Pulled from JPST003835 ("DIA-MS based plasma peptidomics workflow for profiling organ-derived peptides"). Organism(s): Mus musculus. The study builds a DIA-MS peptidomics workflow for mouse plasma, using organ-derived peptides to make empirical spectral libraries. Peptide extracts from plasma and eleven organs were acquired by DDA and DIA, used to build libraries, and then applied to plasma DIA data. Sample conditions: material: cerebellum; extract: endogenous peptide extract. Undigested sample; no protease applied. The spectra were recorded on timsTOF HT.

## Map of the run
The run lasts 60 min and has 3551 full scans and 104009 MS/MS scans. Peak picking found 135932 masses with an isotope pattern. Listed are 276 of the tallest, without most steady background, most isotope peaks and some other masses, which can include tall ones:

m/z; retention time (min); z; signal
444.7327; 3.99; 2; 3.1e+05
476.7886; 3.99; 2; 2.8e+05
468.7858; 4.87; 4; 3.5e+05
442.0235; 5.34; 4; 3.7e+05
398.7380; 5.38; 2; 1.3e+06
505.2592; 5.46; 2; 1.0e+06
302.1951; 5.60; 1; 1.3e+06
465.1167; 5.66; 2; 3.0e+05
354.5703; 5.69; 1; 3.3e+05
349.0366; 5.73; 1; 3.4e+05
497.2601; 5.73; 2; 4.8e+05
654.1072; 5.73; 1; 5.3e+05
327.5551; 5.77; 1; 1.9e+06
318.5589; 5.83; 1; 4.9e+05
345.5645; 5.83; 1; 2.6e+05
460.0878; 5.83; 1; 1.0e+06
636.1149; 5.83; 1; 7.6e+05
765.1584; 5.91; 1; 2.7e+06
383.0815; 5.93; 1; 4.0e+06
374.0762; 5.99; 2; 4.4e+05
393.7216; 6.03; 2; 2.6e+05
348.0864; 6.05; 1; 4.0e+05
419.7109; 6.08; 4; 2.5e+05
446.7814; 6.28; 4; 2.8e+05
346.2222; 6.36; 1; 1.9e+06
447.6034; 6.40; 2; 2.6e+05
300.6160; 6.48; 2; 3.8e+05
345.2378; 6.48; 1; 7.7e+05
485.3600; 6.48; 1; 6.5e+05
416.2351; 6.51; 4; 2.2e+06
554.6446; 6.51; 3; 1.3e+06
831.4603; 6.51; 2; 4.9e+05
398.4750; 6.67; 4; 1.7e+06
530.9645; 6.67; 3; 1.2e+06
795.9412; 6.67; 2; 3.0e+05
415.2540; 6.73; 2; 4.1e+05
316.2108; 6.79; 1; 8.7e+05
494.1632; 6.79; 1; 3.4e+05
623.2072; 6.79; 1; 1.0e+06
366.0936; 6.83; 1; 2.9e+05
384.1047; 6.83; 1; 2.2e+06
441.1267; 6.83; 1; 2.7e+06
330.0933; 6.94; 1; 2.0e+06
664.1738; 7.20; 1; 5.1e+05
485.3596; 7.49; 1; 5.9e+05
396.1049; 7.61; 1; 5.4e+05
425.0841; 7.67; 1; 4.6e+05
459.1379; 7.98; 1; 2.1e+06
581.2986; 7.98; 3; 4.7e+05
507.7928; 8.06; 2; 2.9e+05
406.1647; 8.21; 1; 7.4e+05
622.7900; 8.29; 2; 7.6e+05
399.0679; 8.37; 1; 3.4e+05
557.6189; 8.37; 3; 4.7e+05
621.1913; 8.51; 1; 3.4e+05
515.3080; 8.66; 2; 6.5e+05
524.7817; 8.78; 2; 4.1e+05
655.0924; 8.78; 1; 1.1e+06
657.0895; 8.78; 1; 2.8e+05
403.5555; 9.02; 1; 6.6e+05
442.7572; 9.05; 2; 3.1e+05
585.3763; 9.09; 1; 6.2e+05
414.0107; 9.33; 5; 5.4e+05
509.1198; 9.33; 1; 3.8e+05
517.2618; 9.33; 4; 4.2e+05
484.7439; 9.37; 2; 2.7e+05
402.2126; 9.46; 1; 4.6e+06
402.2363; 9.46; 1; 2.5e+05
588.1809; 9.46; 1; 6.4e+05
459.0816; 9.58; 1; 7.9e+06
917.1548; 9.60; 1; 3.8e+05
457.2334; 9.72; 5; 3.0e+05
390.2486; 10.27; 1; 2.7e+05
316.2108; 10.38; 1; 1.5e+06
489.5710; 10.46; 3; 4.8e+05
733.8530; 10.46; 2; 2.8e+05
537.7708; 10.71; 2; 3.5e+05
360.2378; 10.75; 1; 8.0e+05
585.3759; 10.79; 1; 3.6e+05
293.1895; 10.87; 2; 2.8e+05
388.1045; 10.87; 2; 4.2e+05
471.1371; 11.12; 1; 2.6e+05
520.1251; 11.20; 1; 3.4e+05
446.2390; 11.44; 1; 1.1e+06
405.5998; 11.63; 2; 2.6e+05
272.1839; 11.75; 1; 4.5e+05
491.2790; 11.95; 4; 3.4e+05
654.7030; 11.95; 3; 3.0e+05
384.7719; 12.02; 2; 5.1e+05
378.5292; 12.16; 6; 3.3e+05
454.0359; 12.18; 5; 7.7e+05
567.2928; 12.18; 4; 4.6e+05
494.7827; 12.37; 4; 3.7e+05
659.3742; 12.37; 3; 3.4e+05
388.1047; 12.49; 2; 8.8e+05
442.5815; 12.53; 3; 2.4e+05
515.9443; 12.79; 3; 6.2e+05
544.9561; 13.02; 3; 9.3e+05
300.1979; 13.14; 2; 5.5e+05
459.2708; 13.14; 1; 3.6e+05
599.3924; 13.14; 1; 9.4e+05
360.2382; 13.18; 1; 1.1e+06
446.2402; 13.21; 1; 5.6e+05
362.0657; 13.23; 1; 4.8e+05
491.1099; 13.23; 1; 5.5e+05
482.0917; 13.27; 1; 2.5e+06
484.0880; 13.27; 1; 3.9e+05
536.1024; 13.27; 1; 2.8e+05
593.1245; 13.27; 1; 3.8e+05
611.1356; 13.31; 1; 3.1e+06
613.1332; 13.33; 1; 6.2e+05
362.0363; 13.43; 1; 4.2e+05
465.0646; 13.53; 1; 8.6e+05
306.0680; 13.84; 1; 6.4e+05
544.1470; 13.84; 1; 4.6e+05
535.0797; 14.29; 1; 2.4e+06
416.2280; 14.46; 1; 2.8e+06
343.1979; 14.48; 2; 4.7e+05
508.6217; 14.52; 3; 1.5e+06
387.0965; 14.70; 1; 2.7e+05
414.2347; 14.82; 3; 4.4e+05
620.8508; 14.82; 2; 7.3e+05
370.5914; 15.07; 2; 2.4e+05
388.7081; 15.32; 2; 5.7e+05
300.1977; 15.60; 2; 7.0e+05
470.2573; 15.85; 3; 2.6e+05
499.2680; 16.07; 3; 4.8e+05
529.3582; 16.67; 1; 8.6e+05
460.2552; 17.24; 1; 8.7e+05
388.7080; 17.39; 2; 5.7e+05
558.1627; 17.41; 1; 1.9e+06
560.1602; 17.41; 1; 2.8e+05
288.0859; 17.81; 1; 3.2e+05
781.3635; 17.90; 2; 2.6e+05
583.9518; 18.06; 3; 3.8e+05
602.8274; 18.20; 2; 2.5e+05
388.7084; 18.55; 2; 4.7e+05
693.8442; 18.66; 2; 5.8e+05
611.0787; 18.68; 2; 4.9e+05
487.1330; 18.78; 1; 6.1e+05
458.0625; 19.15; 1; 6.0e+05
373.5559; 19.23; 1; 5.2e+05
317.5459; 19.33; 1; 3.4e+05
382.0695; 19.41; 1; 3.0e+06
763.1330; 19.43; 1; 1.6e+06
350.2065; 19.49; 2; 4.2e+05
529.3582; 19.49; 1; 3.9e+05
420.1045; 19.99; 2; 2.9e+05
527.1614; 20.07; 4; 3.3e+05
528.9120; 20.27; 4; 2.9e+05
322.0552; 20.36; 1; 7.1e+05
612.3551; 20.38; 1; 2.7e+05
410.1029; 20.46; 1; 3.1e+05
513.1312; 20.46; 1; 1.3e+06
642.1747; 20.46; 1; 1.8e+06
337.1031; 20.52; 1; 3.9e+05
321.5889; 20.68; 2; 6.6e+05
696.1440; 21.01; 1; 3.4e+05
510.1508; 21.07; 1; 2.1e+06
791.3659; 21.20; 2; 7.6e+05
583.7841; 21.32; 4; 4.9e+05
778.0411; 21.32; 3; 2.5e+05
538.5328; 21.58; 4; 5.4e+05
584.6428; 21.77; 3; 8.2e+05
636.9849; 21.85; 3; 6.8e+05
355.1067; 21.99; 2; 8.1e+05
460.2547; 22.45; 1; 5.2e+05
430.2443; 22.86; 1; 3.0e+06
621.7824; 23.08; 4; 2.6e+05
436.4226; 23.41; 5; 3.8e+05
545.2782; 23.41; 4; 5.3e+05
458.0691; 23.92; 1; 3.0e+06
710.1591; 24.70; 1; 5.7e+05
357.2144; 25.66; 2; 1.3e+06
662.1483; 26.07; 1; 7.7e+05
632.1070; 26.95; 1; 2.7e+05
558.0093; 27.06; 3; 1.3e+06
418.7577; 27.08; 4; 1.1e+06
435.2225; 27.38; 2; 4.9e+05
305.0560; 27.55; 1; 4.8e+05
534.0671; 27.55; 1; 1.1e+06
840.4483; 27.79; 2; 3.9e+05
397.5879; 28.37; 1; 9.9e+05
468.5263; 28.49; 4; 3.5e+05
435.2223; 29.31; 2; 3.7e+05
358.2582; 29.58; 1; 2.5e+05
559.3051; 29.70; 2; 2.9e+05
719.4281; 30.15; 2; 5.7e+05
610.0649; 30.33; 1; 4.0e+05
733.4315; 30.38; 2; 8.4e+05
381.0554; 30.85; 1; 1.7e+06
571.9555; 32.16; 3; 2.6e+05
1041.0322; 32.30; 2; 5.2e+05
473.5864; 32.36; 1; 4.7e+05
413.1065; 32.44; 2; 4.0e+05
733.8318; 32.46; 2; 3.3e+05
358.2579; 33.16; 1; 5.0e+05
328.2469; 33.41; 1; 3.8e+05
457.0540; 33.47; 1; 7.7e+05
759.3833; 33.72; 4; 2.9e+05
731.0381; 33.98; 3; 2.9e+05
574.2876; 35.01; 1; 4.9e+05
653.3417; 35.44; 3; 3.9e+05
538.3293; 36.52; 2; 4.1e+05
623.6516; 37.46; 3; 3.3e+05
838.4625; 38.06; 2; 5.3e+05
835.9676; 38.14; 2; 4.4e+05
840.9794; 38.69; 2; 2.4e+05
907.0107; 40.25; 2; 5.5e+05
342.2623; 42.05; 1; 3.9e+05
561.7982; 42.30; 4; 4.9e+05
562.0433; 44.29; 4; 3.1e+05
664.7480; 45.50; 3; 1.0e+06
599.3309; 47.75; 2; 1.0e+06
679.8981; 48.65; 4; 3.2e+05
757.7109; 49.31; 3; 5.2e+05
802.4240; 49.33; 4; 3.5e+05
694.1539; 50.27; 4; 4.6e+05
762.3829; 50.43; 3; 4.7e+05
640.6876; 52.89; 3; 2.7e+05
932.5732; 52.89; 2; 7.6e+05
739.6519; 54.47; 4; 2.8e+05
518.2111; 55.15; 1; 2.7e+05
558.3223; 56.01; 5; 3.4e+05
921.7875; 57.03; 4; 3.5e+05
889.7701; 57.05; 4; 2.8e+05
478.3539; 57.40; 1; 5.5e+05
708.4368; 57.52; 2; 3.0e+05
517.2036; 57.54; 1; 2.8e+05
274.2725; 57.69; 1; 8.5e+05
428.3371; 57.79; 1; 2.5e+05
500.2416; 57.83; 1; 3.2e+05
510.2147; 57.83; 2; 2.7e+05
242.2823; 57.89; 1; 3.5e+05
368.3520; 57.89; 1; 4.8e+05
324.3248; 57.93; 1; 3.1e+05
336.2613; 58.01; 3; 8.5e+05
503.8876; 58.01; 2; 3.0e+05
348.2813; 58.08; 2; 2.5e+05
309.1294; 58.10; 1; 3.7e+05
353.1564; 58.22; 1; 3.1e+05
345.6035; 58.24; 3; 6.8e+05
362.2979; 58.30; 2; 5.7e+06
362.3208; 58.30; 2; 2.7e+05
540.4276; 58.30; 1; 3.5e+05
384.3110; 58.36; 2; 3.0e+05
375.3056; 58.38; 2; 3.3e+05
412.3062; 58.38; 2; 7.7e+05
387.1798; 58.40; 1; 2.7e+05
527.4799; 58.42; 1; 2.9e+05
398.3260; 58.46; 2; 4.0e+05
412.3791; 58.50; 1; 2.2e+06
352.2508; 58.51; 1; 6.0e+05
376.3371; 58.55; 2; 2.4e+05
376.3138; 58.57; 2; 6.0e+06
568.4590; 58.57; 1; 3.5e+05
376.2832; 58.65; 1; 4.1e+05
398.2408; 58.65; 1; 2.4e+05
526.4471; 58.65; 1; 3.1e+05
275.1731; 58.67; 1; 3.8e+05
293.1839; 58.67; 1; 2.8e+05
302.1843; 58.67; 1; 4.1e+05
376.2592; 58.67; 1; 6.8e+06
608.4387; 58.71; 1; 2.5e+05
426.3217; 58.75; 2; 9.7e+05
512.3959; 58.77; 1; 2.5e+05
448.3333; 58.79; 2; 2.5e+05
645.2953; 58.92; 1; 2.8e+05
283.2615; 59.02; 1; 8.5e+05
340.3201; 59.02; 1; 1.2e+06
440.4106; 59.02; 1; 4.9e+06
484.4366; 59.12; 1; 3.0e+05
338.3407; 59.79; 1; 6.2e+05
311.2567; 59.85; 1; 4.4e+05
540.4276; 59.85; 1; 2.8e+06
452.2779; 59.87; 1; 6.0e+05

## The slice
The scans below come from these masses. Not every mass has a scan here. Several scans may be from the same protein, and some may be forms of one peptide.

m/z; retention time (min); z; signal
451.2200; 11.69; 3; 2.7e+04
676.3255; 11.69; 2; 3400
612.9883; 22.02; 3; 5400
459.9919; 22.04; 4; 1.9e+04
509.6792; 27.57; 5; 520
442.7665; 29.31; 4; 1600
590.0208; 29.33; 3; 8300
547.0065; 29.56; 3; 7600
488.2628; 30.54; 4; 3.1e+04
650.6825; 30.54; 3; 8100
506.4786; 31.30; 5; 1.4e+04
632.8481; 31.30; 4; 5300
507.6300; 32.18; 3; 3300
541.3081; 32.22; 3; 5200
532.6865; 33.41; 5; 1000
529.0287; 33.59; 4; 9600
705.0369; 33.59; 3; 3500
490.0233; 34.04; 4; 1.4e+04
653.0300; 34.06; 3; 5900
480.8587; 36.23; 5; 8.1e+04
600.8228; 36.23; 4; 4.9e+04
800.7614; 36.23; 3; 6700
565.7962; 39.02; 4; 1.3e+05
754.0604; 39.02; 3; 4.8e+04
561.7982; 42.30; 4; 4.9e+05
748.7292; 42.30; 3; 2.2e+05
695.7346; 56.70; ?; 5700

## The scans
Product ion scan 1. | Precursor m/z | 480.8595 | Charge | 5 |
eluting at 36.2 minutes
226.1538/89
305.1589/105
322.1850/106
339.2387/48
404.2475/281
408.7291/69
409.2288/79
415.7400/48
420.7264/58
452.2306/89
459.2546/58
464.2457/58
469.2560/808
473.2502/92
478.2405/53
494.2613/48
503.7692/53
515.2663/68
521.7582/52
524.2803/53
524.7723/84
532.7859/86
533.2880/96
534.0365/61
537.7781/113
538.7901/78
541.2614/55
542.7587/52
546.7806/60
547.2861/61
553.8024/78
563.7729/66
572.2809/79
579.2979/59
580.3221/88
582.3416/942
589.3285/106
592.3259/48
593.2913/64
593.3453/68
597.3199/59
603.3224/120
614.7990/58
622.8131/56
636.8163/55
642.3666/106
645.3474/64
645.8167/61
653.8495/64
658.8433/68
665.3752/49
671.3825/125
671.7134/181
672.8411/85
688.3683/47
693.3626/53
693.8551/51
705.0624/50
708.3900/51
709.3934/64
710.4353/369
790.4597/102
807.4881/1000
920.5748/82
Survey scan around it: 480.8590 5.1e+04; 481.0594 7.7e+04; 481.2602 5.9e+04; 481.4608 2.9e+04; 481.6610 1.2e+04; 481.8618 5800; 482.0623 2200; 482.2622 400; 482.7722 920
Peptide call: [+42.0106]-MNTSFTRKSHTFLPKLFFR [0.99]
Peak assignments:
| m/z | ion |
|---|---|
| 226.15 | int PK |
| 305.16 | y2-NH3 |
| 322.19 | y2 |
| 339.24 | int LPK |
| 404.25 | y6++ |
| 452.23 | y3-NH3 |
| 469.26 | y3 |
| 582.34 | y4 |
| 593.35 | y14+++ |
| 642.37 | y15+++ |
| 671.38 | y16+++ |
| 671.71 | y16+++ isotope |
| 705.06 | y17+++ |
| 710.44 | y5 |
| 790.46 | y6-NH3 |
| 807.49 | y6 |
| 920.57 | y7 |

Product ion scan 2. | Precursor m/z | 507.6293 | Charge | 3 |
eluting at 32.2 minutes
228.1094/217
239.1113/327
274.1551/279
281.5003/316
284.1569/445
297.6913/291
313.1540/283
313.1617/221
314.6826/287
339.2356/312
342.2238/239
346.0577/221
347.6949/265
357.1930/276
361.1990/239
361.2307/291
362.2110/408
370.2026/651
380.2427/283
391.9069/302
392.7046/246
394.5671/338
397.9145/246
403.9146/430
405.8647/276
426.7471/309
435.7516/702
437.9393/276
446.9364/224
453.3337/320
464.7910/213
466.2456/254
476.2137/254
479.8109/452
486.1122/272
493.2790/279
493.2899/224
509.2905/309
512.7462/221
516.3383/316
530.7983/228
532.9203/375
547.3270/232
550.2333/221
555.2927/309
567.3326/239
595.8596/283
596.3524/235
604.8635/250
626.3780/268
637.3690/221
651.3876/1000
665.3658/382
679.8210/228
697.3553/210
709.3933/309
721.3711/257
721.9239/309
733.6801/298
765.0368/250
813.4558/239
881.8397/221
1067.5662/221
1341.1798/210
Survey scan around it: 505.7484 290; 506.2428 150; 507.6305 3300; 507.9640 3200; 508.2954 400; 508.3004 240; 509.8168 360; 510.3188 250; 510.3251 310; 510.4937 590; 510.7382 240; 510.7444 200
Peptide call: RKSHTFLPKLFF [0.90]
Peak assignments:
| m/z | ion |
|---|---|
| 313.15 | y2 |
| 339.24 | int LPK |
| 370.20 | b6-H2O++ |
| 426.75 | b7-H2O++ |
| 435.75 | b7++ |
| 509.29 | b4 |
| 595.86 | b10-H2O++ |
| 596.35 | b10-NH3++ |
| 604.86 | b10++ |
| 651.39 | y5 |

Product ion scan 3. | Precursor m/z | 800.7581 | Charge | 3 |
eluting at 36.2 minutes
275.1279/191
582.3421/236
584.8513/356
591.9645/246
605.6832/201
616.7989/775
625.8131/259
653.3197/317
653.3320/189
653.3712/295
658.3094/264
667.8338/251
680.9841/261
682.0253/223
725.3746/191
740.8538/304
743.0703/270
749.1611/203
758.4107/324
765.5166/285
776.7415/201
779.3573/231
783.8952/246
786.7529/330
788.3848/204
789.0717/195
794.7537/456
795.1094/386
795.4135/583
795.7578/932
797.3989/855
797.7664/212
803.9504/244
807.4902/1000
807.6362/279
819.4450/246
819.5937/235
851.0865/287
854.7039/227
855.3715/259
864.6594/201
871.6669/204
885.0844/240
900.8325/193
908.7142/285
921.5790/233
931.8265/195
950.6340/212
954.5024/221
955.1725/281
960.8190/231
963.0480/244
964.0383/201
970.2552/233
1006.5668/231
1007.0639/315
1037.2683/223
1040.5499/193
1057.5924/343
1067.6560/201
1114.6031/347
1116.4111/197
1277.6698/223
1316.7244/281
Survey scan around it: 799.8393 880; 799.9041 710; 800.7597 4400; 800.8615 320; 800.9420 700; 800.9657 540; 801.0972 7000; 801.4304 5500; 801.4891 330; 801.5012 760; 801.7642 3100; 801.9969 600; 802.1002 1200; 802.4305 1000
Peptide call: [+42.0106]-MNTSFTRKSHTFLPKLFFR [0.90]
Peak assignments:
| m/z | ion |
|---|---|
| 582.34 | y4 |
| 584.85 | y9++ |
| 616.80 | b10++ |
| 653.37 | y10++ |
| 658.31 | b11-H2O++ |
| 740.85 | b12++ |
| 788.38 | b13-H2O++ |
| 794.75 | precursor-H2O+++ |
| 797.40 | b13++ |
| 807.49 | y6 |
| 963.05 | y15++ |
| 1006.57 | y16++ |
| 1007.06 | y16++ isotope |
| 1067.66 | y8 |

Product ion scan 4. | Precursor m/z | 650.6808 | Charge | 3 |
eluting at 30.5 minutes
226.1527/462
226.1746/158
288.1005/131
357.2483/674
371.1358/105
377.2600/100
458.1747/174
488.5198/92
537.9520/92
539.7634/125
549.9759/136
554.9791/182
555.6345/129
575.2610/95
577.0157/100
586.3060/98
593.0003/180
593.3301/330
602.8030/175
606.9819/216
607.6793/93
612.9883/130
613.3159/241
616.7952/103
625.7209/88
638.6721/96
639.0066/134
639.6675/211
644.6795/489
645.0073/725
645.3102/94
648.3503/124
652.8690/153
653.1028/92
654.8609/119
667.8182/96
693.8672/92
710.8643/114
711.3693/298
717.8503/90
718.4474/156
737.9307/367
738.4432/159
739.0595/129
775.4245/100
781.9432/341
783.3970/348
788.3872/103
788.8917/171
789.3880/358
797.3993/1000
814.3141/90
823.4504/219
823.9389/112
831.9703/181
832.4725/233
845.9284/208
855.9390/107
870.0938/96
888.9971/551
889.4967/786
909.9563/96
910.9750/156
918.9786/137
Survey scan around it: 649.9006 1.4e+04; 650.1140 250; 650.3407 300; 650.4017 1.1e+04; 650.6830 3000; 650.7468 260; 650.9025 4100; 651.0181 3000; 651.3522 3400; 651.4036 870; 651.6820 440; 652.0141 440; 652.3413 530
Relative to scan 3, this peptide measures about 450.23 Da lighter. Recurring here: scan 3's b10++ and b13++. Shifted by that mass, divided by the ion's charge: that scan's y6 to 357.25 (y3 here), y15++ to 737.93 (y12++ here).
Peptide call: [+42.0106]-MNTSFTRKSHTFLPKL [0.90]
Peak assignments:
| m/z | ion |
|---|---|
| 226.15 | int PK |
| 288.10 | b2 |
| 357.25 | y3 |
| 371.14 | b3-H2O |
| 458.17 | b4-H2O |
| 539.76 | b9-NH3++ |
| 554.98 | y14+++ |
| 593.00 | y15+++ |
| 593.33 | y15+++ isotope |
| 616.80 | b10++ |
| 644.68 | precursor-H2O+++ |
| 645.01 | precursor-NH3+++ |
| 718.45 | y6 |
| 737.93 | y12++ |
| 788.39 | b13-H2O++ |
| 788.89 | b13-NH3++ |
| 797.40 | b13++ |
| 823.45 | y14-NH3++ |
| 831.97 | y14++ |
| 832.47 | y14++ isotope |
| 845.93 | b14++ |
| 889.00 | y15++ |
| 889.50 | y15++ isotope |
| 909.96 | b15++ |

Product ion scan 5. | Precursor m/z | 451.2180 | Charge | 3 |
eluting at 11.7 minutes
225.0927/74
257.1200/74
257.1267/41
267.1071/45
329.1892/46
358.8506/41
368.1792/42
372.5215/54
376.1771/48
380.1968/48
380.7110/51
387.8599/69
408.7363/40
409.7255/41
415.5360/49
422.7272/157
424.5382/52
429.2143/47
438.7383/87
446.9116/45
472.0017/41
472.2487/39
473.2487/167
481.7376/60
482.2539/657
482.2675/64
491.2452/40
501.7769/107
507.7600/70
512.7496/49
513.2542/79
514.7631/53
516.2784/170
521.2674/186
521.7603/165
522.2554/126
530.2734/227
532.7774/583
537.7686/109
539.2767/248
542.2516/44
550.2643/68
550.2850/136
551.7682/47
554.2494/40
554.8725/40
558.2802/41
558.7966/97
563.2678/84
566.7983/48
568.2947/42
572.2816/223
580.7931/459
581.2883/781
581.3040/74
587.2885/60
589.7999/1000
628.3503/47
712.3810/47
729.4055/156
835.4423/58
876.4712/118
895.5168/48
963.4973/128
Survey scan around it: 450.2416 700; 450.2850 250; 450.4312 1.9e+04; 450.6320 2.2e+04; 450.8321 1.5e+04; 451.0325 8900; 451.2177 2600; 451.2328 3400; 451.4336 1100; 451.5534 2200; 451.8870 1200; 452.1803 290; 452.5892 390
Compared with scan 4, the neutral mass is about 598.39 Da lighter. Moved by the same mass, divided by the ion's charge: that scan's y12++ to 438.74 (y7++ here), y14++ to 532.78 (y9++ here), y15++ to 589.80 (y10++ here).
Peptide call: [+42.0106]-MNTSFTRKSHT [0.99]
Peak assignments:
| m/z | ion |
|---|---|
| 257.13 | y2 |
| 438.74 | y7++ |
| 472.25 | y4 |
| 473.25 | y8-H2O++ |
| 482.25 | y8++ |
| 532.78 | y9++ |
| 580.79 | y10-H2O++ |
| 581.29 | y10-NH3++ |
| 589.80 | y10++ |
| 628.35 | y5 |
| 712.38 | y6-NH3 |
| 729.41 | y6 |
| 876.47 | y7 |
| 963.50 | y8 |

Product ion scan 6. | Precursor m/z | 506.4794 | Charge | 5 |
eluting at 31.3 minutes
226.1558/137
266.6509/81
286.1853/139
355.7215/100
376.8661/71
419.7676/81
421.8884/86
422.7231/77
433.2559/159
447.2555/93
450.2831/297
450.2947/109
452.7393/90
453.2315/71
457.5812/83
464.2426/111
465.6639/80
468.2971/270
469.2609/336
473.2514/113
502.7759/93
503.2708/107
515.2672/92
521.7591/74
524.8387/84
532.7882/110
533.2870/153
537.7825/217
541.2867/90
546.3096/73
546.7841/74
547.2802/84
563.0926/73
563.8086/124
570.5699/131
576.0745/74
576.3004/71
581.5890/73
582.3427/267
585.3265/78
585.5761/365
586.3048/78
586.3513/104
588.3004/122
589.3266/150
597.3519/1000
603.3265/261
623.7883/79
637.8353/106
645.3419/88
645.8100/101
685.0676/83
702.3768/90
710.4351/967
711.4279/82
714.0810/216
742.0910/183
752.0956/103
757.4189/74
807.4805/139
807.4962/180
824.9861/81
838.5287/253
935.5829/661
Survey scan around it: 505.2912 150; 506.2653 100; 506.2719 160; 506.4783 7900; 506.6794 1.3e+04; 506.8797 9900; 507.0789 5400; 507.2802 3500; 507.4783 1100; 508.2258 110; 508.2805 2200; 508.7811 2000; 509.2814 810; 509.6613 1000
Compared with scan 1, the neutral mass is about 128.10 Da heavier. Shifted by that mass: scan 1's y2 to 450.28 (y3 here), y3 to 597.35 (y4 here), y4 to 710.44 (y5 here), y5 to 838.53 (y6 here), y6 to 935.58 (y7 here).
Peptide call: [+42.0106]-MNTSFTRKSHTFLPKLFFRK [0.90]
Peak assignments:
| m/z | ion |
|---|---|
| 226.16 | int PK |
| 286.19 | y2-NH3 |
| 355.72 | y5++ |
| 419.77 | y6++ |
| 433.26 | y3-NH3 |
| 450.28 | y3 |
| 468.30 | y7++ |
| 524.84 | y8++ |
| 597.35 | y4 |
| 685.07 | y16+++ |
| 710.44 | y5 |
| 714.08 | y17+++ |
| 824.99 | y13++ |
| 838.53 | y6 |
| 935.58 | y7 |

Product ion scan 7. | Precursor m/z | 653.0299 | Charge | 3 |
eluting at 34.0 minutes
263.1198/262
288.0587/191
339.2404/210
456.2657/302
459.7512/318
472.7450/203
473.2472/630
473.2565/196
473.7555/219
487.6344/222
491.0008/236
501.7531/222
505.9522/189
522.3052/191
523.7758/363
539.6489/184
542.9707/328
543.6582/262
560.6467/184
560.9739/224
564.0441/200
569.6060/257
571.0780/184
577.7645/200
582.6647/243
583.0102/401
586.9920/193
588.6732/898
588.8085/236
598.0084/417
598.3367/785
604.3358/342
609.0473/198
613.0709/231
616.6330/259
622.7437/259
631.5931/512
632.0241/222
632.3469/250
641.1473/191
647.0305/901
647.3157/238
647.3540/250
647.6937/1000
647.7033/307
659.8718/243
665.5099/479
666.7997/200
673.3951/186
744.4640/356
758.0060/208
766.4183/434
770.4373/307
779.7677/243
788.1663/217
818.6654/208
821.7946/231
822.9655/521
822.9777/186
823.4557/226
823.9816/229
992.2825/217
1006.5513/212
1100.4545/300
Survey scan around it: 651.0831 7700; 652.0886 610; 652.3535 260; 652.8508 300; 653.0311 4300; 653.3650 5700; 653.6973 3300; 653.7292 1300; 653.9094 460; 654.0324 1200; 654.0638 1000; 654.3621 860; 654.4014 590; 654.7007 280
Peptide call: TSFTRKSHTFLPKLFF [0.90]
Peak assignments:
| m/z | ion |
|---|---|
| 456.27 | y7++ |
| 473.25 | b8++ |
| 523.78 | b9++ |
| 647.03 | precursor-H2O+++ |
| 647.35 | precursor-NH3+++ |
| 766.42 | b13++ |
| 822.97 | b14++ |

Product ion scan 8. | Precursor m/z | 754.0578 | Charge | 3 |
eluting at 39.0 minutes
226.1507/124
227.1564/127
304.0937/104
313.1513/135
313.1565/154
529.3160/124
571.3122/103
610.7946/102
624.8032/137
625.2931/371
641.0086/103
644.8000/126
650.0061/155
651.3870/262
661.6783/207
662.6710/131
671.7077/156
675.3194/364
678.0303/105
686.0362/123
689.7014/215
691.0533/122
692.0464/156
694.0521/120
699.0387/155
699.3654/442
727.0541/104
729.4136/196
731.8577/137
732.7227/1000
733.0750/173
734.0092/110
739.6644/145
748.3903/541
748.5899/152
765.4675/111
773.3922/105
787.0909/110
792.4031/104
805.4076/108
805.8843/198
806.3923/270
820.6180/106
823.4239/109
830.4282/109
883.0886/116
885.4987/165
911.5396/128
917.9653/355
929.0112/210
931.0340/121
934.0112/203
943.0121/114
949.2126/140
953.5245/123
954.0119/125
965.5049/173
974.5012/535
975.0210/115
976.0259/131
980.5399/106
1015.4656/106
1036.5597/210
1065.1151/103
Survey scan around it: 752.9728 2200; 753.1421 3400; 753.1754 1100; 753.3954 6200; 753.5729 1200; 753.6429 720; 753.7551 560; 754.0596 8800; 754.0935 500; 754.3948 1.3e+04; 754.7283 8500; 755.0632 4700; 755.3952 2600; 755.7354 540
Against scan 7, the neutral mass is about 303.08 Da heavier. Shifted by that mass, divided by the ion's charge: scan 7's b8++ to 624.80 (b10++ here), b9++ to 675.32 (b11++ here), b13++ to 917.97 (b15++ here), b14++ to 974.50 (b16++ here).
Peptide call: [+42.0106]-M[+15.9949]NTSFTRKSHTFLPKLFF [0.90]
Peak assignments:
| m/z | ion |
|---|---|
| 304.09 | b2 |
| 313.16 | y2 |
| 624.80 | b10++ |
| 651.39 | y5 |
| 675.32 | b11++ |
| 732.72 | precursor-CH4SO+++ |
| 748.39 | precursor-NH3+++ |
| 805.41 | b13++ |
| 911.54 | y7 |
| 917.97 | b15++ |
| 965.50 | b16-H2O++ |
| 974.50 | b16++ |

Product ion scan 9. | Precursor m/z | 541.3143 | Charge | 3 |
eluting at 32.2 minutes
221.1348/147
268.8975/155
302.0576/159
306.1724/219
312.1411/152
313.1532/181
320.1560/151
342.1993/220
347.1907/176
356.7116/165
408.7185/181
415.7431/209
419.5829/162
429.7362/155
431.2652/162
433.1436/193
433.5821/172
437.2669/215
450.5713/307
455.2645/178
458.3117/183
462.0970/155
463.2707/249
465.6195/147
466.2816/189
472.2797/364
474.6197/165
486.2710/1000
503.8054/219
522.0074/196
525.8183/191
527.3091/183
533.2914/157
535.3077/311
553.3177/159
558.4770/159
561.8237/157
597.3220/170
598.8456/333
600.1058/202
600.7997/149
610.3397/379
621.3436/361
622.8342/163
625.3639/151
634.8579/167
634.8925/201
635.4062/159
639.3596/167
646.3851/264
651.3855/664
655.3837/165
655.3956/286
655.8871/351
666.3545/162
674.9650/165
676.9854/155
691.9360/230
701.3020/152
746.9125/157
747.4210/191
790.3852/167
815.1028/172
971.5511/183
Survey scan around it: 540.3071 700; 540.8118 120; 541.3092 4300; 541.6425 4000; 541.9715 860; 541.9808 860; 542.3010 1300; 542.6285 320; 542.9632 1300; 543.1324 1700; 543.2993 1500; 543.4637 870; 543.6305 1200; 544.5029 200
Against scan 2, the neutral mass is about 101.05 Da heavier. Shared peaks include that scan's y2 and y5. Moved by the same mass, divided by the ion's charge: that scan's b4 to 610.34 (b5 here), b7++ to 486.27 (b8++ here), b10++ to 655.40 (b11++ here).
Peptide call: TRKSHTFLPKLFF [0.80]; else something unlisted [0.20]
Peak assignments:
| m/z | ion |
|---|---|
| 313.15 | y2 |
| 347.19 | b6-H2O++ |
| 429.74 | b7++ |
| 455.26 | b4-H2O |
| 486.27 | b8++ |
| 535.31 | precursor-H2O+++ |
| 598.85 | b10++ |
| 610.34 | b5 |
| 646.39 | b11-H2O++ |
| 651.39 | y5 |
| 655.40 | b11++ |
| 971.55 | b8 |

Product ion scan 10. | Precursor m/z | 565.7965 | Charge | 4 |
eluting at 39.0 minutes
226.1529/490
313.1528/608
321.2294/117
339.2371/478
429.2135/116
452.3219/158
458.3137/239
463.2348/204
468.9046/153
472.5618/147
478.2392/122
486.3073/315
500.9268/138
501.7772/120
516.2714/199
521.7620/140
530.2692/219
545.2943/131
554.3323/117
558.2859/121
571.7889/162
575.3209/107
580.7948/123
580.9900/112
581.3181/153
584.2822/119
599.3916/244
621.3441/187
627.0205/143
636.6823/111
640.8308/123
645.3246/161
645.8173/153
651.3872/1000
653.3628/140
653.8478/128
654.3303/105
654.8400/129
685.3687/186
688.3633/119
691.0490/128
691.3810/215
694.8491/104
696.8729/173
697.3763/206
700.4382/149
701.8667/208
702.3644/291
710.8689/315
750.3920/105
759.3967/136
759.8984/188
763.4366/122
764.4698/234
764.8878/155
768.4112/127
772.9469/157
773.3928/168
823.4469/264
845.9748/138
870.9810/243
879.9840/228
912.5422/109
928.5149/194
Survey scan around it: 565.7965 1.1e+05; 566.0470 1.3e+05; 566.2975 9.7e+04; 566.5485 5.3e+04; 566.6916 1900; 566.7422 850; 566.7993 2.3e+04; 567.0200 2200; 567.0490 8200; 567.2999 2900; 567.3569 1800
Peptide call: [+42.0106]-M[+15.9949]NTSFTRKSHTFLPKLFF [0.90]
Peak assignments:
| m/z | ion |
|---|---|
| 313.15 | y2 |
| 554.33 | y4 |
| 575.32 | y9++ |
| 651.39 | y5 |
| 691.05 | y17+++ |
| 691.38 | y17+++ isotope |
| 764.47 | y6 |
| 928.51 | y15++ |

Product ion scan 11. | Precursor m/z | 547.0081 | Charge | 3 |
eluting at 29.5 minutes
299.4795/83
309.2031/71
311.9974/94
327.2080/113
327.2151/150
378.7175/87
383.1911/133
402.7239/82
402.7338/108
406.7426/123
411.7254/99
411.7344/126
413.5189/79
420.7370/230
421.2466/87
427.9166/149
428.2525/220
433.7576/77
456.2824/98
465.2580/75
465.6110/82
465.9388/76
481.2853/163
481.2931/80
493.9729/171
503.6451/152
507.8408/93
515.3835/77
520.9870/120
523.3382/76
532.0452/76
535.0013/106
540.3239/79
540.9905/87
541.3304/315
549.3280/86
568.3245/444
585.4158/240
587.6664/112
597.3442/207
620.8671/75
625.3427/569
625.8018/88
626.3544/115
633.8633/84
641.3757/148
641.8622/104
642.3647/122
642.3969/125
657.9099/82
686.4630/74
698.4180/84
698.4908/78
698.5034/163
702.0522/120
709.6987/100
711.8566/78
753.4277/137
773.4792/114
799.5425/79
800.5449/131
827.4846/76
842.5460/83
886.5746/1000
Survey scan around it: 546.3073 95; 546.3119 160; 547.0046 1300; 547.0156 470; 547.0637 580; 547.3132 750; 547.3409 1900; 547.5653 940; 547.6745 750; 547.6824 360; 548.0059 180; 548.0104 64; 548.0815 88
Peptide call: RGLPGSGKSTLARLIL [0.99]
Peak assignments:
| m/z | ion |
|---|---|
| 309.20 | b3-H2O |
| 327.22 | b3 |
| 411.73 | b9-H2O++ |
| 420.74 | b9++ |
| 481.29 | b5 |
| 507.84 | y9++ |
| 540.32 | a6 |
| 541.33 | precursor-NH3+++ |
| 568.32 | b6 |
| 585.42 | y5 |
| 597.34 | a7 |
| 625.34 | b7 |
| 641.38 | b13++ |
| 698.49 | y6 |
| 753.43 | b8 |
| 799.54 | y7 |
| 886.57 | y8 |

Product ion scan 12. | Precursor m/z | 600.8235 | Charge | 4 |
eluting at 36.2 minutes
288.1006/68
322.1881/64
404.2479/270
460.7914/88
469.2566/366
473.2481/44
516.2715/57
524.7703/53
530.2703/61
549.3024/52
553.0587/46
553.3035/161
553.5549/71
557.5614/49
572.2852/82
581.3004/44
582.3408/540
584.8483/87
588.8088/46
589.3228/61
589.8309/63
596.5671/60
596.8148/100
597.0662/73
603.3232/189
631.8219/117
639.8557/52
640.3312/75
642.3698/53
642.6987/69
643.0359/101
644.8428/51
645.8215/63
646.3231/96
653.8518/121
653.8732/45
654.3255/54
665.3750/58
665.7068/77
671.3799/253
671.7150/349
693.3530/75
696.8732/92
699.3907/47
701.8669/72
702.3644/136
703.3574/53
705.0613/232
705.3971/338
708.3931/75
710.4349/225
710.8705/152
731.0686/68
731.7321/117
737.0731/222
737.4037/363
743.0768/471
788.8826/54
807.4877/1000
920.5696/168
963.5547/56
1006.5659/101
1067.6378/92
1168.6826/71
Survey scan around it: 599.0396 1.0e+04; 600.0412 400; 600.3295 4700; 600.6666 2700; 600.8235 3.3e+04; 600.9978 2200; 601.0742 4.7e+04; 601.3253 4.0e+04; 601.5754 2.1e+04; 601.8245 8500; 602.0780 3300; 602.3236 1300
The same neutral mass as scan 1, in a different charge state and at about the same time. Shared peaks include scan 1's y4, y5, y6, y6++, y7, y15+++, y16+++ and y17+++.
Peptide call: [+42.0106]-MNTSFTRKSHTFLPKLFFR [0.99]
Peak assignments:
| m/z | ion |
|---|---|
| 288.10 | b2 |
| 322.19 | y2 |
| 404.25 | y6++ |
| 460.79 | y7++ |
| 469.26 | y3 |
| 557.56 | y18++++ |
| 582.34 | y4 |
| 584.85 | y9++ |
| 596.57 | precursor-NH3++++ |
| 596.81 | precursor-NH3++++ isotope |
| 597.07 | precursor-NH3++++ 2nd isotope |
| 642.37 | y15+++ |
| 642.70 | y15+++ isotope |
| 643.04 | y15+++ 2nd isotope |
| 671.38 | y16+++ |
| 671.72 | y16+++ isotope |
| 705.06 | y17+++ |
| 705.40 | y17+++ isotope |
| 710.43 | y5 |
| 743.08 | y18+++ |
| 788.88 | b13-NH3++ |
| 807.49 | y6 |
| 920.57 | y7 |
| 1006.57 | y16++ |
| 1067.64 | y8 |
| 1168.68 | y9 |

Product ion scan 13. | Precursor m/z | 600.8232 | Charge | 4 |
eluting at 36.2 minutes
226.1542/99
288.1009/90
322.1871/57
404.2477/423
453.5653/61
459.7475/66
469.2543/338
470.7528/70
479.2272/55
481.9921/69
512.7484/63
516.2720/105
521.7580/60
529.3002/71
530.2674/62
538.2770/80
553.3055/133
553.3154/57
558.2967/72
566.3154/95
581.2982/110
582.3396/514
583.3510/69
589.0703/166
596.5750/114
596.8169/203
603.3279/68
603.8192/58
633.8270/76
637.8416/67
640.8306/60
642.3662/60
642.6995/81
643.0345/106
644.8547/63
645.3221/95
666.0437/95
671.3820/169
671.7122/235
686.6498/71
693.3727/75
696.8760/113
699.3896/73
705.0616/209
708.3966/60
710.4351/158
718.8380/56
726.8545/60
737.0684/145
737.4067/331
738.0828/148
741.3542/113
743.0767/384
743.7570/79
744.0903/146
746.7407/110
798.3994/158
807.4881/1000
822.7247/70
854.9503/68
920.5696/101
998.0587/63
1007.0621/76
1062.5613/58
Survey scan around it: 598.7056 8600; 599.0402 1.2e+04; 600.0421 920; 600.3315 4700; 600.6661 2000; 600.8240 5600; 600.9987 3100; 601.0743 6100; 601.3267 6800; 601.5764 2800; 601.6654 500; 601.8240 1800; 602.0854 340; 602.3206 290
Same precursor as scan 12 and at about the same time. Shared peaks include that scan's y5, y6, y6++, y7, y15+++, y16+++, y17+++ and y18+++.
Peptide call: [+42.0106]-MNTSFTRKSHTFLPKLFFR [0.99]
Peak assignments:
| m/z | ion |
|---|---|
| 226.15 | int PK |
| 288.10 | b2 |
| 322.19 | y2 |
| 404.25 | y6++ |
| 469.25 | y3 |
| 582.34 | y4 |
| 642.37 | y15+++ |
| 642.70 | y15+++ isotope |
| 643.03 | y15+++ 2nd isotope |
| 671.38 | y16+++ |
| 671.71 | y16+++ isotope |
| 705.06 | y17+++ |
| 710.44 | y5 |
| 743.08 | y18+++ |
| 807.49 | y6 |
| 920.57 | y7 |
| 998.06 | y16-NH3++ |

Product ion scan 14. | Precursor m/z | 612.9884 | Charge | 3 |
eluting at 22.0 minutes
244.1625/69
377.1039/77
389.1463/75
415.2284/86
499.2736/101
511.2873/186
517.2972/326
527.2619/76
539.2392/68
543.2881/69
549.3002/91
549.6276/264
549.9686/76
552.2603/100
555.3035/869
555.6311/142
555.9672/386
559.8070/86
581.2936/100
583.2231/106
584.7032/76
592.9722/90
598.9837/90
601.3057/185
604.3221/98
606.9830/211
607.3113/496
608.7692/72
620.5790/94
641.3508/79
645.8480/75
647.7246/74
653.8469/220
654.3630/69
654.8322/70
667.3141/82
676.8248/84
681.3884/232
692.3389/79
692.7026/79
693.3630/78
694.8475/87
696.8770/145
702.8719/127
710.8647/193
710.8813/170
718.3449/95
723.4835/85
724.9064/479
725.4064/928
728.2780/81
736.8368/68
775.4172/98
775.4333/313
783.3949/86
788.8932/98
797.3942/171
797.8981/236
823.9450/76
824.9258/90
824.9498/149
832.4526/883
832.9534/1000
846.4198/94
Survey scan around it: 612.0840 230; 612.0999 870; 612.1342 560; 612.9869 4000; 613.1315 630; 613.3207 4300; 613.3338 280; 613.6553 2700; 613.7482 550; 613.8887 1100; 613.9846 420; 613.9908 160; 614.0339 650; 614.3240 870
Against scan 4, this peptide measures about 113.08 Da lighter. The peaks in common include scan 4's b13++. Shifted by that mass, divided by the ion's charge: scan 4's y12++ to 681.39 (y11++ here), y14++ to 775.43 (y13++ here), y15++ to 832.45 (y14++ here), y15+++ to 555.30 (y14+++ here).
Peptide call: [+42.0106]-MNTSFTRKSHTFLPK [0.99]
Peak assignments:
| m/z | ion |
|---|---|
| 244.16 | y2 |
| 389.15 | b3 |
| 415.23 | y7++ |
| 555.30 | y14+++ |
| 606.98 | precursor-H2O+++ |
| 607.31 | precursor-NH3+++ |
| 667.31 | b11++ |
| 681.39 | y11++ |
| 724.91 | y12++ |
| 725.41 | y6-NH3 |
| 775.43 | y13++ |
| 788.89 | b13-NH3++ |
| 797.39 | b13++ |
| 797.90 | b13++ isotope |
| 823.95 | y14-NH3++ |
| 832.45 | y14++ |
| 832.95 | y14++ isotope |

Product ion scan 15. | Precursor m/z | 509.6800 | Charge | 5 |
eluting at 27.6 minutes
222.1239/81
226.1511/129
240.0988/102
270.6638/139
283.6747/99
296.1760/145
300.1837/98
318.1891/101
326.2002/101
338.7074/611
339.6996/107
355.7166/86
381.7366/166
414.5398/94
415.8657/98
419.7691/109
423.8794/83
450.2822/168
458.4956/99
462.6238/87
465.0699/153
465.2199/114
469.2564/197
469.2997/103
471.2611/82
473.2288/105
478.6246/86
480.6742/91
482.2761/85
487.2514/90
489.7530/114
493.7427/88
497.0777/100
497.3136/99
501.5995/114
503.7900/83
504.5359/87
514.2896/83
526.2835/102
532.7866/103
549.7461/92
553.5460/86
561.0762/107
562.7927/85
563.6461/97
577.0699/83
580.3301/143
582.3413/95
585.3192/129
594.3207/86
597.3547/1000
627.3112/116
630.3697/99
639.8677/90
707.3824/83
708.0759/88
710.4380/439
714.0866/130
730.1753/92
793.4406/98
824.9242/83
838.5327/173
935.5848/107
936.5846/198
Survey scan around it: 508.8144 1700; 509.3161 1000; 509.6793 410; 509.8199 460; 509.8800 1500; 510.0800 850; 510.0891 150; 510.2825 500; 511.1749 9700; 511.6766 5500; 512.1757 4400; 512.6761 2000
Against scan 6, this peptide measures about 16.00 Da heavier. Shared peaks include scan 6's y3, y4, y5, y5++, y6, y6++, y7 and y17+++.
Peptide call: [+42.0106]-M[+15.9949]NTSFTRKSHTFLPKLFFRK [0.90]
Peak assignments:
| m/z | ion |
|---|---|
| 240.10 | b2-CH4SO |
| 355.72 | y5++ |
| 419.77 | y6++ |
| 450.28 | y3 |
| 478.62 | y11+++ |
| 580.33 | y4-NH3 |
| 597.35 | y4 |
| 710.44 | y5 |
| 714.09 | y17+++ |
| 838.53 | y6 |
| 935.58 | y7 |

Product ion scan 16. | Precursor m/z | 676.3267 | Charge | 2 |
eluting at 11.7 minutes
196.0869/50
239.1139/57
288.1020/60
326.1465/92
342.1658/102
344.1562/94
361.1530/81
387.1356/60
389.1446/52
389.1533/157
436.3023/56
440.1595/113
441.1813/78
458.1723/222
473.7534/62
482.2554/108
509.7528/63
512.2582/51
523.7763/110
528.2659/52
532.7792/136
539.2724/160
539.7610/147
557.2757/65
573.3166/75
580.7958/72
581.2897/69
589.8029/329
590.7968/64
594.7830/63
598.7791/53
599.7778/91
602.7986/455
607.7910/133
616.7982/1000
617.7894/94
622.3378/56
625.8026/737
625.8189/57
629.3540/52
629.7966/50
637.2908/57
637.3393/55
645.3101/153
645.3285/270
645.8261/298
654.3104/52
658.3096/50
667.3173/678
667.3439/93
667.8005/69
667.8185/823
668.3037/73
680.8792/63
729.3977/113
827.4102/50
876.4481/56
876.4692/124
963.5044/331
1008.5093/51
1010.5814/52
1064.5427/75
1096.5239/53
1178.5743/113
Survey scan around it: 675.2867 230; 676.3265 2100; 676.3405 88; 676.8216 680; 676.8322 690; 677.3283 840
Same neutral mass as scan 5, at another charge and at about the same time. Recurring here: that scan's y6, y7, y8, y8++, y9++ and y10++.
Peptide call: [+42.0106]-MNTSFTRKSHT [0.99]
Peak assignments:
| m/z | ion |
|---|---|
| 239.11 | y2-H2O |
| 288.10 | b2 |
| 326.15 | y3-H2O |
| 344.16 | y3 |
| 361.15 | a3 |
| 389.15 | b3 |
| 458.17 | b4-H2O |
| 482.26 | y8++ |
| 523.78 | y9-H2O++ |
| 532.78 | y9++ |
| 539.76 | b9-NH3++ |
| 580.80 | y10-H2O++ |
| 581.29 | y10-NH3++ |
| 589.80 | y10++ |
| 607.79 | b10-H2O++ |
| 616.80 | b10++ |
| 667.32 | precursor-H2O++ |
| 667.82 | precursor-NH3++ |
| 729.40 | y6 |
| 876.47 | y7 |
| 963.50 | y8 |
| 1008.51 | b8 |
| 1064.54 | y9 |
| 1178.57 | y10 |

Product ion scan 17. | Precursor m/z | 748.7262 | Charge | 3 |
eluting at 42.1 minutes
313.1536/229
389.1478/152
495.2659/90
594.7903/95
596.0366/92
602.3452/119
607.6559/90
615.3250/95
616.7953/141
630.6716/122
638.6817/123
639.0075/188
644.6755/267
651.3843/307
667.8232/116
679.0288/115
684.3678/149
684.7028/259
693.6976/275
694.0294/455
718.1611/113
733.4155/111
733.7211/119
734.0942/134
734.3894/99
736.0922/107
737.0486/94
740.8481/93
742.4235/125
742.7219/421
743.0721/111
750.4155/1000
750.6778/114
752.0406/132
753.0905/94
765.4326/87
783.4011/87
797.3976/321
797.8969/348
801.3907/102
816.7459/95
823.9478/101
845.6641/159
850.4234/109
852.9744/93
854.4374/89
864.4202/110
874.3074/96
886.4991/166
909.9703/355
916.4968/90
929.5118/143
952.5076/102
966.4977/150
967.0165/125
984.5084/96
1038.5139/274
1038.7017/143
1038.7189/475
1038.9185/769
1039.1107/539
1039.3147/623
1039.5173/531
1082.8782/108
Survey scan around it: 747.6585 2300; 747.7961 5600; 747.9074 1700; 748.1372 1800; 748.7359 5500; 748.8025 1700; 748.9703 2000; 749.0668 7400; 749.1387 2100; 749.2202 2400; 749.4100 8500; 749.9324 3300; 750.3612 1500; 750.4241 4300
Compared with scan 8, the neutral mass is about 15.99 Da lighter. Recurring here: scan 8's y2 and y5. Shifted by that mass, divided by the ion's charge: that scan's b10++ to 616.80, b13++ to 797.40, b15++ to 909.97, b16++ to 966.50.
Peptide call: [+42.0106]-MNTSFTRKSHTFLPKLFF [0.90]
Peak assignments:
| m/z | ion |
|---|---|
| 313.15 | y2 |
| 389.15 | b3 |
| 616.80 | b10++ |
| 651.38 | y5 |
| 740.85 | b12++ |
| 742.72 | precursor-H2O+++ |
| 797.40 | b13++ |
| 797.90 | b13++ isotope |
| 909.97 | b15++ |
| 966.50 | b16++ |

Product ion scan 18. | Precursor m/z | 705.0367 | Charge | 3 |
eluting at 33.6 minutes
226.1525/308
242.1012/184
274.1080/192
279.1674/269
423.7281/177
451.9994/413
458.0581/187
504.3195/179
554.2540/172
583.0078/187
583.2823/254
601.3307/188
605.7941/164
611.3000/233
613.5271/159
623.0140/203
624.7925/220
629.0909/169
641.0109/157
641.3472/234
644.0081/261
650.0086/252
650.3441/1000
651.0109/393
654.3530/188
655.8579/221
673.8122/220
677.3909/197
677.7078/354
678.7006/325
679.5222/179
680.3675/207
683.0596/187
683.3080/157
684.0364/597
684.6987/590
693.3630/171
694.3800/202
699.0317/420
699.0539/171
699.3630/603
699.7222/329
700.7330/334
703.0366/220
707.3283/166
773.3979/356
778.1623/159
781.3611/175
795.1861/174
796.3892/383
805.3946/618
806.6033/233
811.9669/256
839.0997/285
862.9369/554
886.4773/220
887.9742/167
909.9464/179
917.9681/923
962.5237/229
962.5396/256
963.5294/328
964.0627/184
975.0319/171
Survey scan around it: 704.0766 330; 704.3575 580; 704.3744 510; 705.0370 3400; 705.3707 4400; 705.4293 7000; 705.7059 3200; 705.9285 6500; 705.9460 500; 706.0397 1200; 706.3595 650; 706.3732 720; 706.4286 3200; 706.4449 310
Compared with scan 8, this peptide measures about 147.06 Da lighter. Shared peaks include scan 8's b10++, b13++ and b15++. Shifted by that mass: that scan's y5 to 504.32 (y4 here).
Peptide call: [+42.0106]-M[+15.9949]NTSFTRKSHTFLPKLF [0.85]; else something unlisted [0.15]
Peak assignments:
| m/z | ion |
|---|---|
| 279.17 | y2 |
| 504.32 | y4 |
| 624.79 | b10++ |
| 699.03 | precursor-H2O+++ |
| 699.36 | precursor-NH3+++ |
| 796.39 | b13-H2O++ |
| 805.39 | b13++ |
| 917.97 | b15++ |
| 962.52 | y16++ |

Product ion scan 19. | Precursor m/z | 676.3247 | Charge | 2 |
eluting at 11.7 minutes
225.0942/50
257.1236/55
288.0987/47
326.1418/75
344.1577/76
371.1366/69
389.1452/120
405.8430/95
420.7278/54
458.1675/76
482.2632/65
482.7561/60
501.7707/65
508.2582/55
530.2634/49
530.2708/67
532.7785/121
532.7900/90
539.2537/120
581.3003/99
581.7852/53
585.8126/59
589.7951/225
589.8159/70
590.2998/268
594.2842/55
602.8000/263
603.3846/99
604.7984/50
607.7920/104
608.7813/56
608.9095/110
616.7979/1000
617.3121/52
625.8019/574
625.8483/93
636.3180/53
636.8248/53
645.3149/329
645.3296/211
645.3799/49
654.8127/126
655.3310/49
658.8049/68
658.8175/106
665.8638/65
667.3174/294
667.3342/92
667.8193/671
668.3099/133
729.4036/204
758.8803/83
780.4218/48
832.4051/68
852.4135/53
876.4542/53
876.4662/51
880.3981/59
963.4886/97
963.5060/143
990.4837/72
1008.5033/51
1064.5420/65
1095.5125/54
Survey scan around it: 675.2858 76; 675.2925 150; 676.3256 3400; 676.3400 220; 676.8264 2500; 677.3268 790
The same neutral mass as scan 5, at another charge and at about the same time. Recurring here: that scan's y2, y6, y7, y8, y8++, y9++ and y10++.
Peptide call: [+42.0106]-MNTSFTRKSHT [0.99]
Peak assignments:
| m/z | ion |
|---|---|
| 257.12 | y2 |
| 288.10 | b2 |
| 326.14 | y3-H2O |
| 344.16 | y3 |
| 371.14 | b3-H2O |
| 389.15 | b3 |
| 458.17 | b4-H2O |
| 482.26 | y8++ |
| 532.78 | y9++ |
| 539.25 | b9-H2O++ |
| 589.80 | y10++ |
| 590.30 | y10++ isotope |
| 607.79 | b10-H2O++ |
| 616.80 | b10++ |
| 667.32 | precursor-H2O++ |
| 667.82 | precursor-NH3++ |
| 729.40 | y6 |
| 876.47 | y7 |
| 880.40 | b7 |
| 963.51 | y8 |
| 990.48 | b8-H2O |
| 1008.50 | b8 |
| 1064.54 | y9 |
| 1095.51 | b9 |

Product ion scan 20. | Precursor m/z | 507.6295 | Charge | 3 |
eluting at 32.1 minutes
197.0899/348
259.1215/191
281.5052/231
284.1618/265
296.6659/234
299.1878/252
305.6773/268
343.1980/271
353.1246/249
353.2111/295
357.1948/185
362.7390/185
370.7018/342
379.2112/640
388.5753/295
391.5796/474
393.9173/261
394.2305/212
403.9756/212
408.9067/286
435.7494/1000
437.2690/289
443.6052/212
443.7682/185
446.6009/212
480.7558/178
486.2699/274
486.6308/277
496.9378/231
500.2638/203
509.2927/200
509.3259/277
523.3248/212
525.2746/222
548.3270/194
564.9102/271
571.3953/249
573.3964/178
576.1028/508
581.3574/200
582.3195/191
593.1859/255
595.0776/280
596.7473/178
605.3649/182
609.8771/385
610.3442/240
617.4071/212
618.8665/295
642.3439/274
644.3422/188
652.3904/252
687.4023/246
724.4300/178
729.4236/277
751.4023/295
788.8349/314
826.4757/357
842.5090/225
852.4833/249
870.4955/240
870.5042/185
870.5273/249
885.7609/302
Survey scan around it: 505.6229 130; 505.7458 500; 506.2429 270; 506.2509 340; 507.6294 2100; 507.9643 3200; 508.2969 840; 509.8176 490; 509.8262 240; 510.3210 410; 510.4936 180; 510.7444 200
Compared with scan 17, the neutral mass is about 723.29 Da lighter. Moved by the same mass, divided by the ion's charge: that scan's b12++ to 379.21 (b6++ here), b13++ to 435.75 (b7++ here), b15++ to 548.33 (b9++ here).
Peptide call: RKSHTFLPKLFF [0.90]
Peak assignments:
| m/z | ion |
|---|---|
| 296.67 | b5-H2O++ |
| 305.68 | b5++ |
| 370.70 | b6-NH3++ |
| 379.21 | b6++ |
| 435.75 | b7++ |
| 509.29 | b4 |
| 548.33 | b9++ |
| 610.34 | b5 |
| 852.48 | b7-H2O |
| 870.50 | b7 |

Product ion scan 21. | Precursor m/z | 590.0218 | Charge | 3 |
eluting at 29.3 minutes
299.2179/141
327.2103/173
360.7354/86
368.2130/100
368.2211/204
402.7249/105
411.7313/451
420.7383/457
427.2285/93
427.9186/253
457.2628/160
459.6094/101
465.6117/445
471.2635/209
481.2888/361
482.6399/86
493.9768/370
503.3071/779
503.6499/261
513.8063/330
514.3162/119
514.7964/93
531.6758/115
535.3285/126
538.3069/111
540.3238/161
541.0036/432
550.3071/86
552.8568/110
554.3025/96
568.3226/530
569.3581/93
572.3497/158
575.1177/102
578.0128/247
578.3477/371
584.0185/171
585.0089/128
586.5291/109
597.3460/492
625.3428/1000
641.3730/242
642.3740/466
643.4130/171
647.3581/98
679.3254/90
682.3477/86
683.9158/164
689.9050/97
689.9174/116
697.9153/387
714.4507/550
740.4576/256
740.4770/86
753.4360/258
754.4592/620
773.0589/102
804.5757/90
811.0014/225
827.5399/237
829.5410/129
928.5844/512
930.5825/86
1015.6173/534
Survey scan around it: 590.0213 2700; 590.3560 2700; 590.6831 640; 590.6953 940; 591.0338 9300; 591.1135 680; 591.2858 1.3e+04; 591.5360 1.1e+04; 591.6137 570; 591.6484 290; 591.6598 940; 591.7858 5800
Relative to scan 11, the neutral mass is about 129.04 Da heavier. Recurring here: that scan's b3, b5, b6, b7, b8, b9++ and b13++. Moved by the same mass: scan 11's y5 to 714.45 (y6 here), y6 to 827.54 (y7 here), y7 to 928.58 (y8 here), y8 to 1015.62 (y9 here).
Peptide call: RGLPGSGKSTLARLILE [0.99]
Peak assignments:
| m/z | ion |
|---|---|
| 299.22 | a3 |
| 327.21 | b3 |
| 368.21 | b8-H2O++ |
| 411.73 | b9-H2O++ |
| 420.74 | b9++ |
| 427.23 | int PGSGK |
| 471.26 | b10++ |
| 481.29 | b5 |
| 540.32 | a6 |
| 550.31 | b6-H2O |
| 568.32 | b6 |
| 584.02 | precursor-H2O+++ |
| 597.35 | a7 |
| 625.34 | b7 |
| 641.37 | b13++ |
| 643.41 | y5 |
| 697.92 | b14++ |
| 714.45 | y6 |
| 753.44 | b8 |
| 754.46 | b15++ |
| 811.00 | b16++ |
| 827.54 | y7 |
| 928.58 | y8 |
| 1015.62 | y9 |

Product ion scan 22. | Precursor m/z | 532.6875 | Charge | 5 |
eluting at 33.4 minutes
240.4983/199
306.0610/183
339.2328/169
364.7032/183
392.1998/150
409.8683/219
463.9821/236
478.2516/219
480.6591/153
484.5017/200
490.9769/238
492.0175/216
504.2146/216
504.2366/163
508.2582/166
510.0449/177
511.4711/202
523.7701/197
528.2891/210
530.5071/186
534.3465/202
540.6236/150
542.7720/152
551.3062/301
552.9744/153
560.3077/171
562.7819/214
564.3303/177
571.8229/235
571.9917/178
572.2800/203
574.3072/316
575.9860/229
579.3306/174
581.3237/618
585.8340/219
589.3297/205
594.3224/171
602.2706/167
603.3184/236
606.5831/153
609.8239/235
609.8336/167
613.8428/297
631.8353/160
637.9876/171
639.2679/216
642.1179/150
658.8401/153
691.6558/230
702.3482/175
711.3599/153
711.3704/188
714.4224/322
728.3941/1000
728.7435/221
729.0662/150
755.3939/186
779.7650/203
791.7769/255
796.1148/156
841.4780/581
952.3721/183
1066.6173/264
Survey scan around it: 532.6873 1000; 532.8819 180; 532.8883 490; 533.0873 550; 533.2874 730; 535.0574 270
Against scan 6, this peptide measures about 131.04 Da heavier. Shifted by that mass, divided by the ion's charge: that scan's y3 to 581.32 (y4 here), y4 to 728.39 (y5 here), y5 to 841.48 (y6 here), y7 to 1066.62 (y8 here), y16+++ to 728.74 (y17+++ here).
Peptide call: [+42.0106]-MNTSFTRKSHTFLPKLFFRKM [0.90]
Peak assignments:
| m/z | ion |
|---|---|
| 364.70 | y5++ |
| 551.31 | y13+++ |
| 564.33 | int LFFR |
| 581.32 | y4 |
| 711.36 | y5-NH3 |
| 714.42 | y11++ |
| 728.39 | y5 |
| 728.74 | y17+++ |
| 841.48 | y6 |
| 1066.62 | y8 |

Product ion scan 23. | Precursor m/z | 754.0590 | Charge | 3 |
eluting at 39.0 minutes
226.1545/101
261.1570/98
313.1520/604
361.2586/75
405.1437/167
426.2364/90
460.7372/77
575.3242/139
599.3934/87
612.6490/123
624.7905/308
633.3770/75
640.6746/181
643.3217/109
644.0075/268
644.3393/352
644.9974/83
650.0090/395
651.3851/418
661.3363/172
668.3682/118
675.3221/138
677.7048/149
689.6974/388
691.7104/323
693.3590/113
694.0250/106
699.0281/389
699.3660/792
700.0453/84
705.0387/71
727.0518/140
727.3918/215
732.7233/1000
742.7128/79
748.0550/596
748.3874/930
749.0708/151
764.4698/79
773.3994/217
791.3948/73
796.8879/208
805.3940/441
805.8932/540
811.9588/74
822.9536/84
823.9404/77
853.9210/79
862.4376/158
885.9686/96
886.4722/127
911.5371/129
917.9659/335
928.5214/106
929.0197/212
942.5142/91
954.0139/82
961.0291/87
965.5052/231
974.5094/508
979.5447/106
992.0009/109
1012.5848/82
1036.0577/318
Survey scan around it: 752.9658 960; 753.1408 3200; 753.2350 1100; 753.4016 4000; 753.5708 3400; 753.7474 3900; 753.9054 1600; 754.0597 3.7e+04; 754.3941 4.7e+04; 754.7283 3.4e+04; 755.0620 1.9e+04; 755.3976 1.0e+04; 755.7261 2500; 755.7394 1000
Same neutral mass as scan 10, at another charge and at about the same time. The peaks in common include scan 10's y2, y5, y6, y9++ and y15++.
Peptide call: [+42.0106]-M[+15.9949]NTSFTRKSHTFLPKLFF [0.99]
Peak assignments:
| m/z | ion |
|---|---|
| 226.15 | int PK |
| 261.16 | int FL |
| 313.15 | y2 |
| 405.14 | b3 |
| 426.24 | y3 |
| 575.32 | y9++ |
| 624.79 | b10++ |
| 651.39 | y5 |
| 675.32 | b11++ |
| 732.72 | precursor-CH4SO+++ |
| 748.06 | precursor-H2O+++ |
| 748.39 | precursor-NH3+++ |
| 764.47 | y6 |
| 796.89 | b13-NH3++ |
| 805.39 | b13++ |
| 805.89 | b13++ isotope |
| 853.92 | b14++ |
| 911.54 | y7 |
| 917.97 | b15++ |
| 928.52 | y15++ |
| 929.02 | y15++ isotope |
| 965.51 | b16-H2O++ |
| 974.51 | b16++ |
| 1012.58 | y8 |
| 1036.06 | y17++ |

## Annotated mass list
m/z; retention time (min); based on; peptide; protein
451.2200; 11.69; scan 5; [+42.0106]-MNTSFTRKSHT; Cnp
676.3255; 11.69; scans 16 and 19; [+42.0106]-MNTSFTRKSHT; Cnp
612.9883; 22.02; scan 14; [+42.0106]-MNTSFTRKSHTFLPK; Cnp
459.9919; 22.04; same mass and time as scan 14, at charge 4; [+42.0106]-MNTSFTRKSHTFLPK; Cnp
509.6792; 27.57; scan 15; [+42.0106]-M[+15.9949]NTSFTRKSHTFLPKLFFRK; Cnp
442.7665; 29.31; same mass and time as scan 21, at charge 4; RGLPGSGKSTLARLILE; Cnp
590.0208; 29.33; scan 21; RGLPGSGKSTLARLILE; Cnp
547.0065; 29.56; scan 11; RGLPGSGKSTLARLIL; Cnp
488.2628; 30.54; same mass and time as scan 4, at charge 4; [+42.0106]-MNTSFTRKSHTFLPKL; Cnp
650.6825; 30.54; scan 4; [+42.0106]-MNTSFTRKSHTFLPKL; Cnp
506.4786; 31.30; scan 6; [+42.0106]-MNTSFTRKSHTFLPKLFFRK; Cnp
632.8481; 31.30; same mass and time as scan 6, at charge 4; [+42.0106]-MNTSFTRKSHTFLPKLFFRK; Cnp
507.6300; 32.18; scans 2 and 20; RKSHTFLPKLFF; Cnp
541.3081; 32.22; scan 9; TRKSHTFLPKLFF (uncertain); Cnp, if the peptide is right
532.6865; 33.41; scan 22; [+42.0106]-MNTSFTRKSHTFLPKLFFRKM; Cnp
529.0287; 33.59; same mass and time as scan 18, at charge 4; [+42.0106]-M[+15.9949]NTSFTRKSHTFLPKLF; Cnp
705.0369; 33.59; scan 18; [+42.0106]-M[+15.9949]NTSFTRKSHTFLPKLF; Cnp
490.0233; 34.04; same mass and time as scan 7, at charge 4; TSFTRKSHTFLPKLFF; Cnp
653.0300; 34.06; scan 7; TSFTRKSHTFLPKLFF; Cnp
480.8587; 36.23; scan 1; [+42.0106]-MNTSFTRKSHTFLPKLFFR; Cnp
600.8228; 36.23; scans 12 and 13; [+42.0106]-MNTSFTRKSHTFLPKLFFR; Cnp
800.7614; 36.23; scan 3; [+42.0106]-MNTSFTRKSHTFLPKLFFR; Cnp
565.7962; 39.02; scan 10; [+42.0106]-M[+15.9949]NTSFTRKSHTFLPKLFF; Cnp
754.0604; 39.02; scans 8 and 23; [+42.0106]-M[+15.9949]NTSFTRKSHTFLPKLFF; Cnp
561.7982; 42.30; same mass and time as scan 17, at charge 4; [+42.0106]-MNTSFTRKSHTFLPKLFF; Cnp
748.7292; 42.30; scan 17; [+42.0106]-MNTSFTRKSHTFLPKLFF; Cnp
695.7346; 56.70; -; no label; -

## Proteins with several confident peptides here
- Scans 1, 2, 3, 4, 5, 6, 7, 8, 10, 11, 12, 13, 14, 15, 16, 17, 18, 19, 20, 21, 22 and 23: 12 peptides of 2',3'-cyclic-nucleotide 3'-phosphodiesterase (Cnp, P16330). These scans cover residues 1-21 and 56-72 of its 420 residues. Scan 9 may belong here too.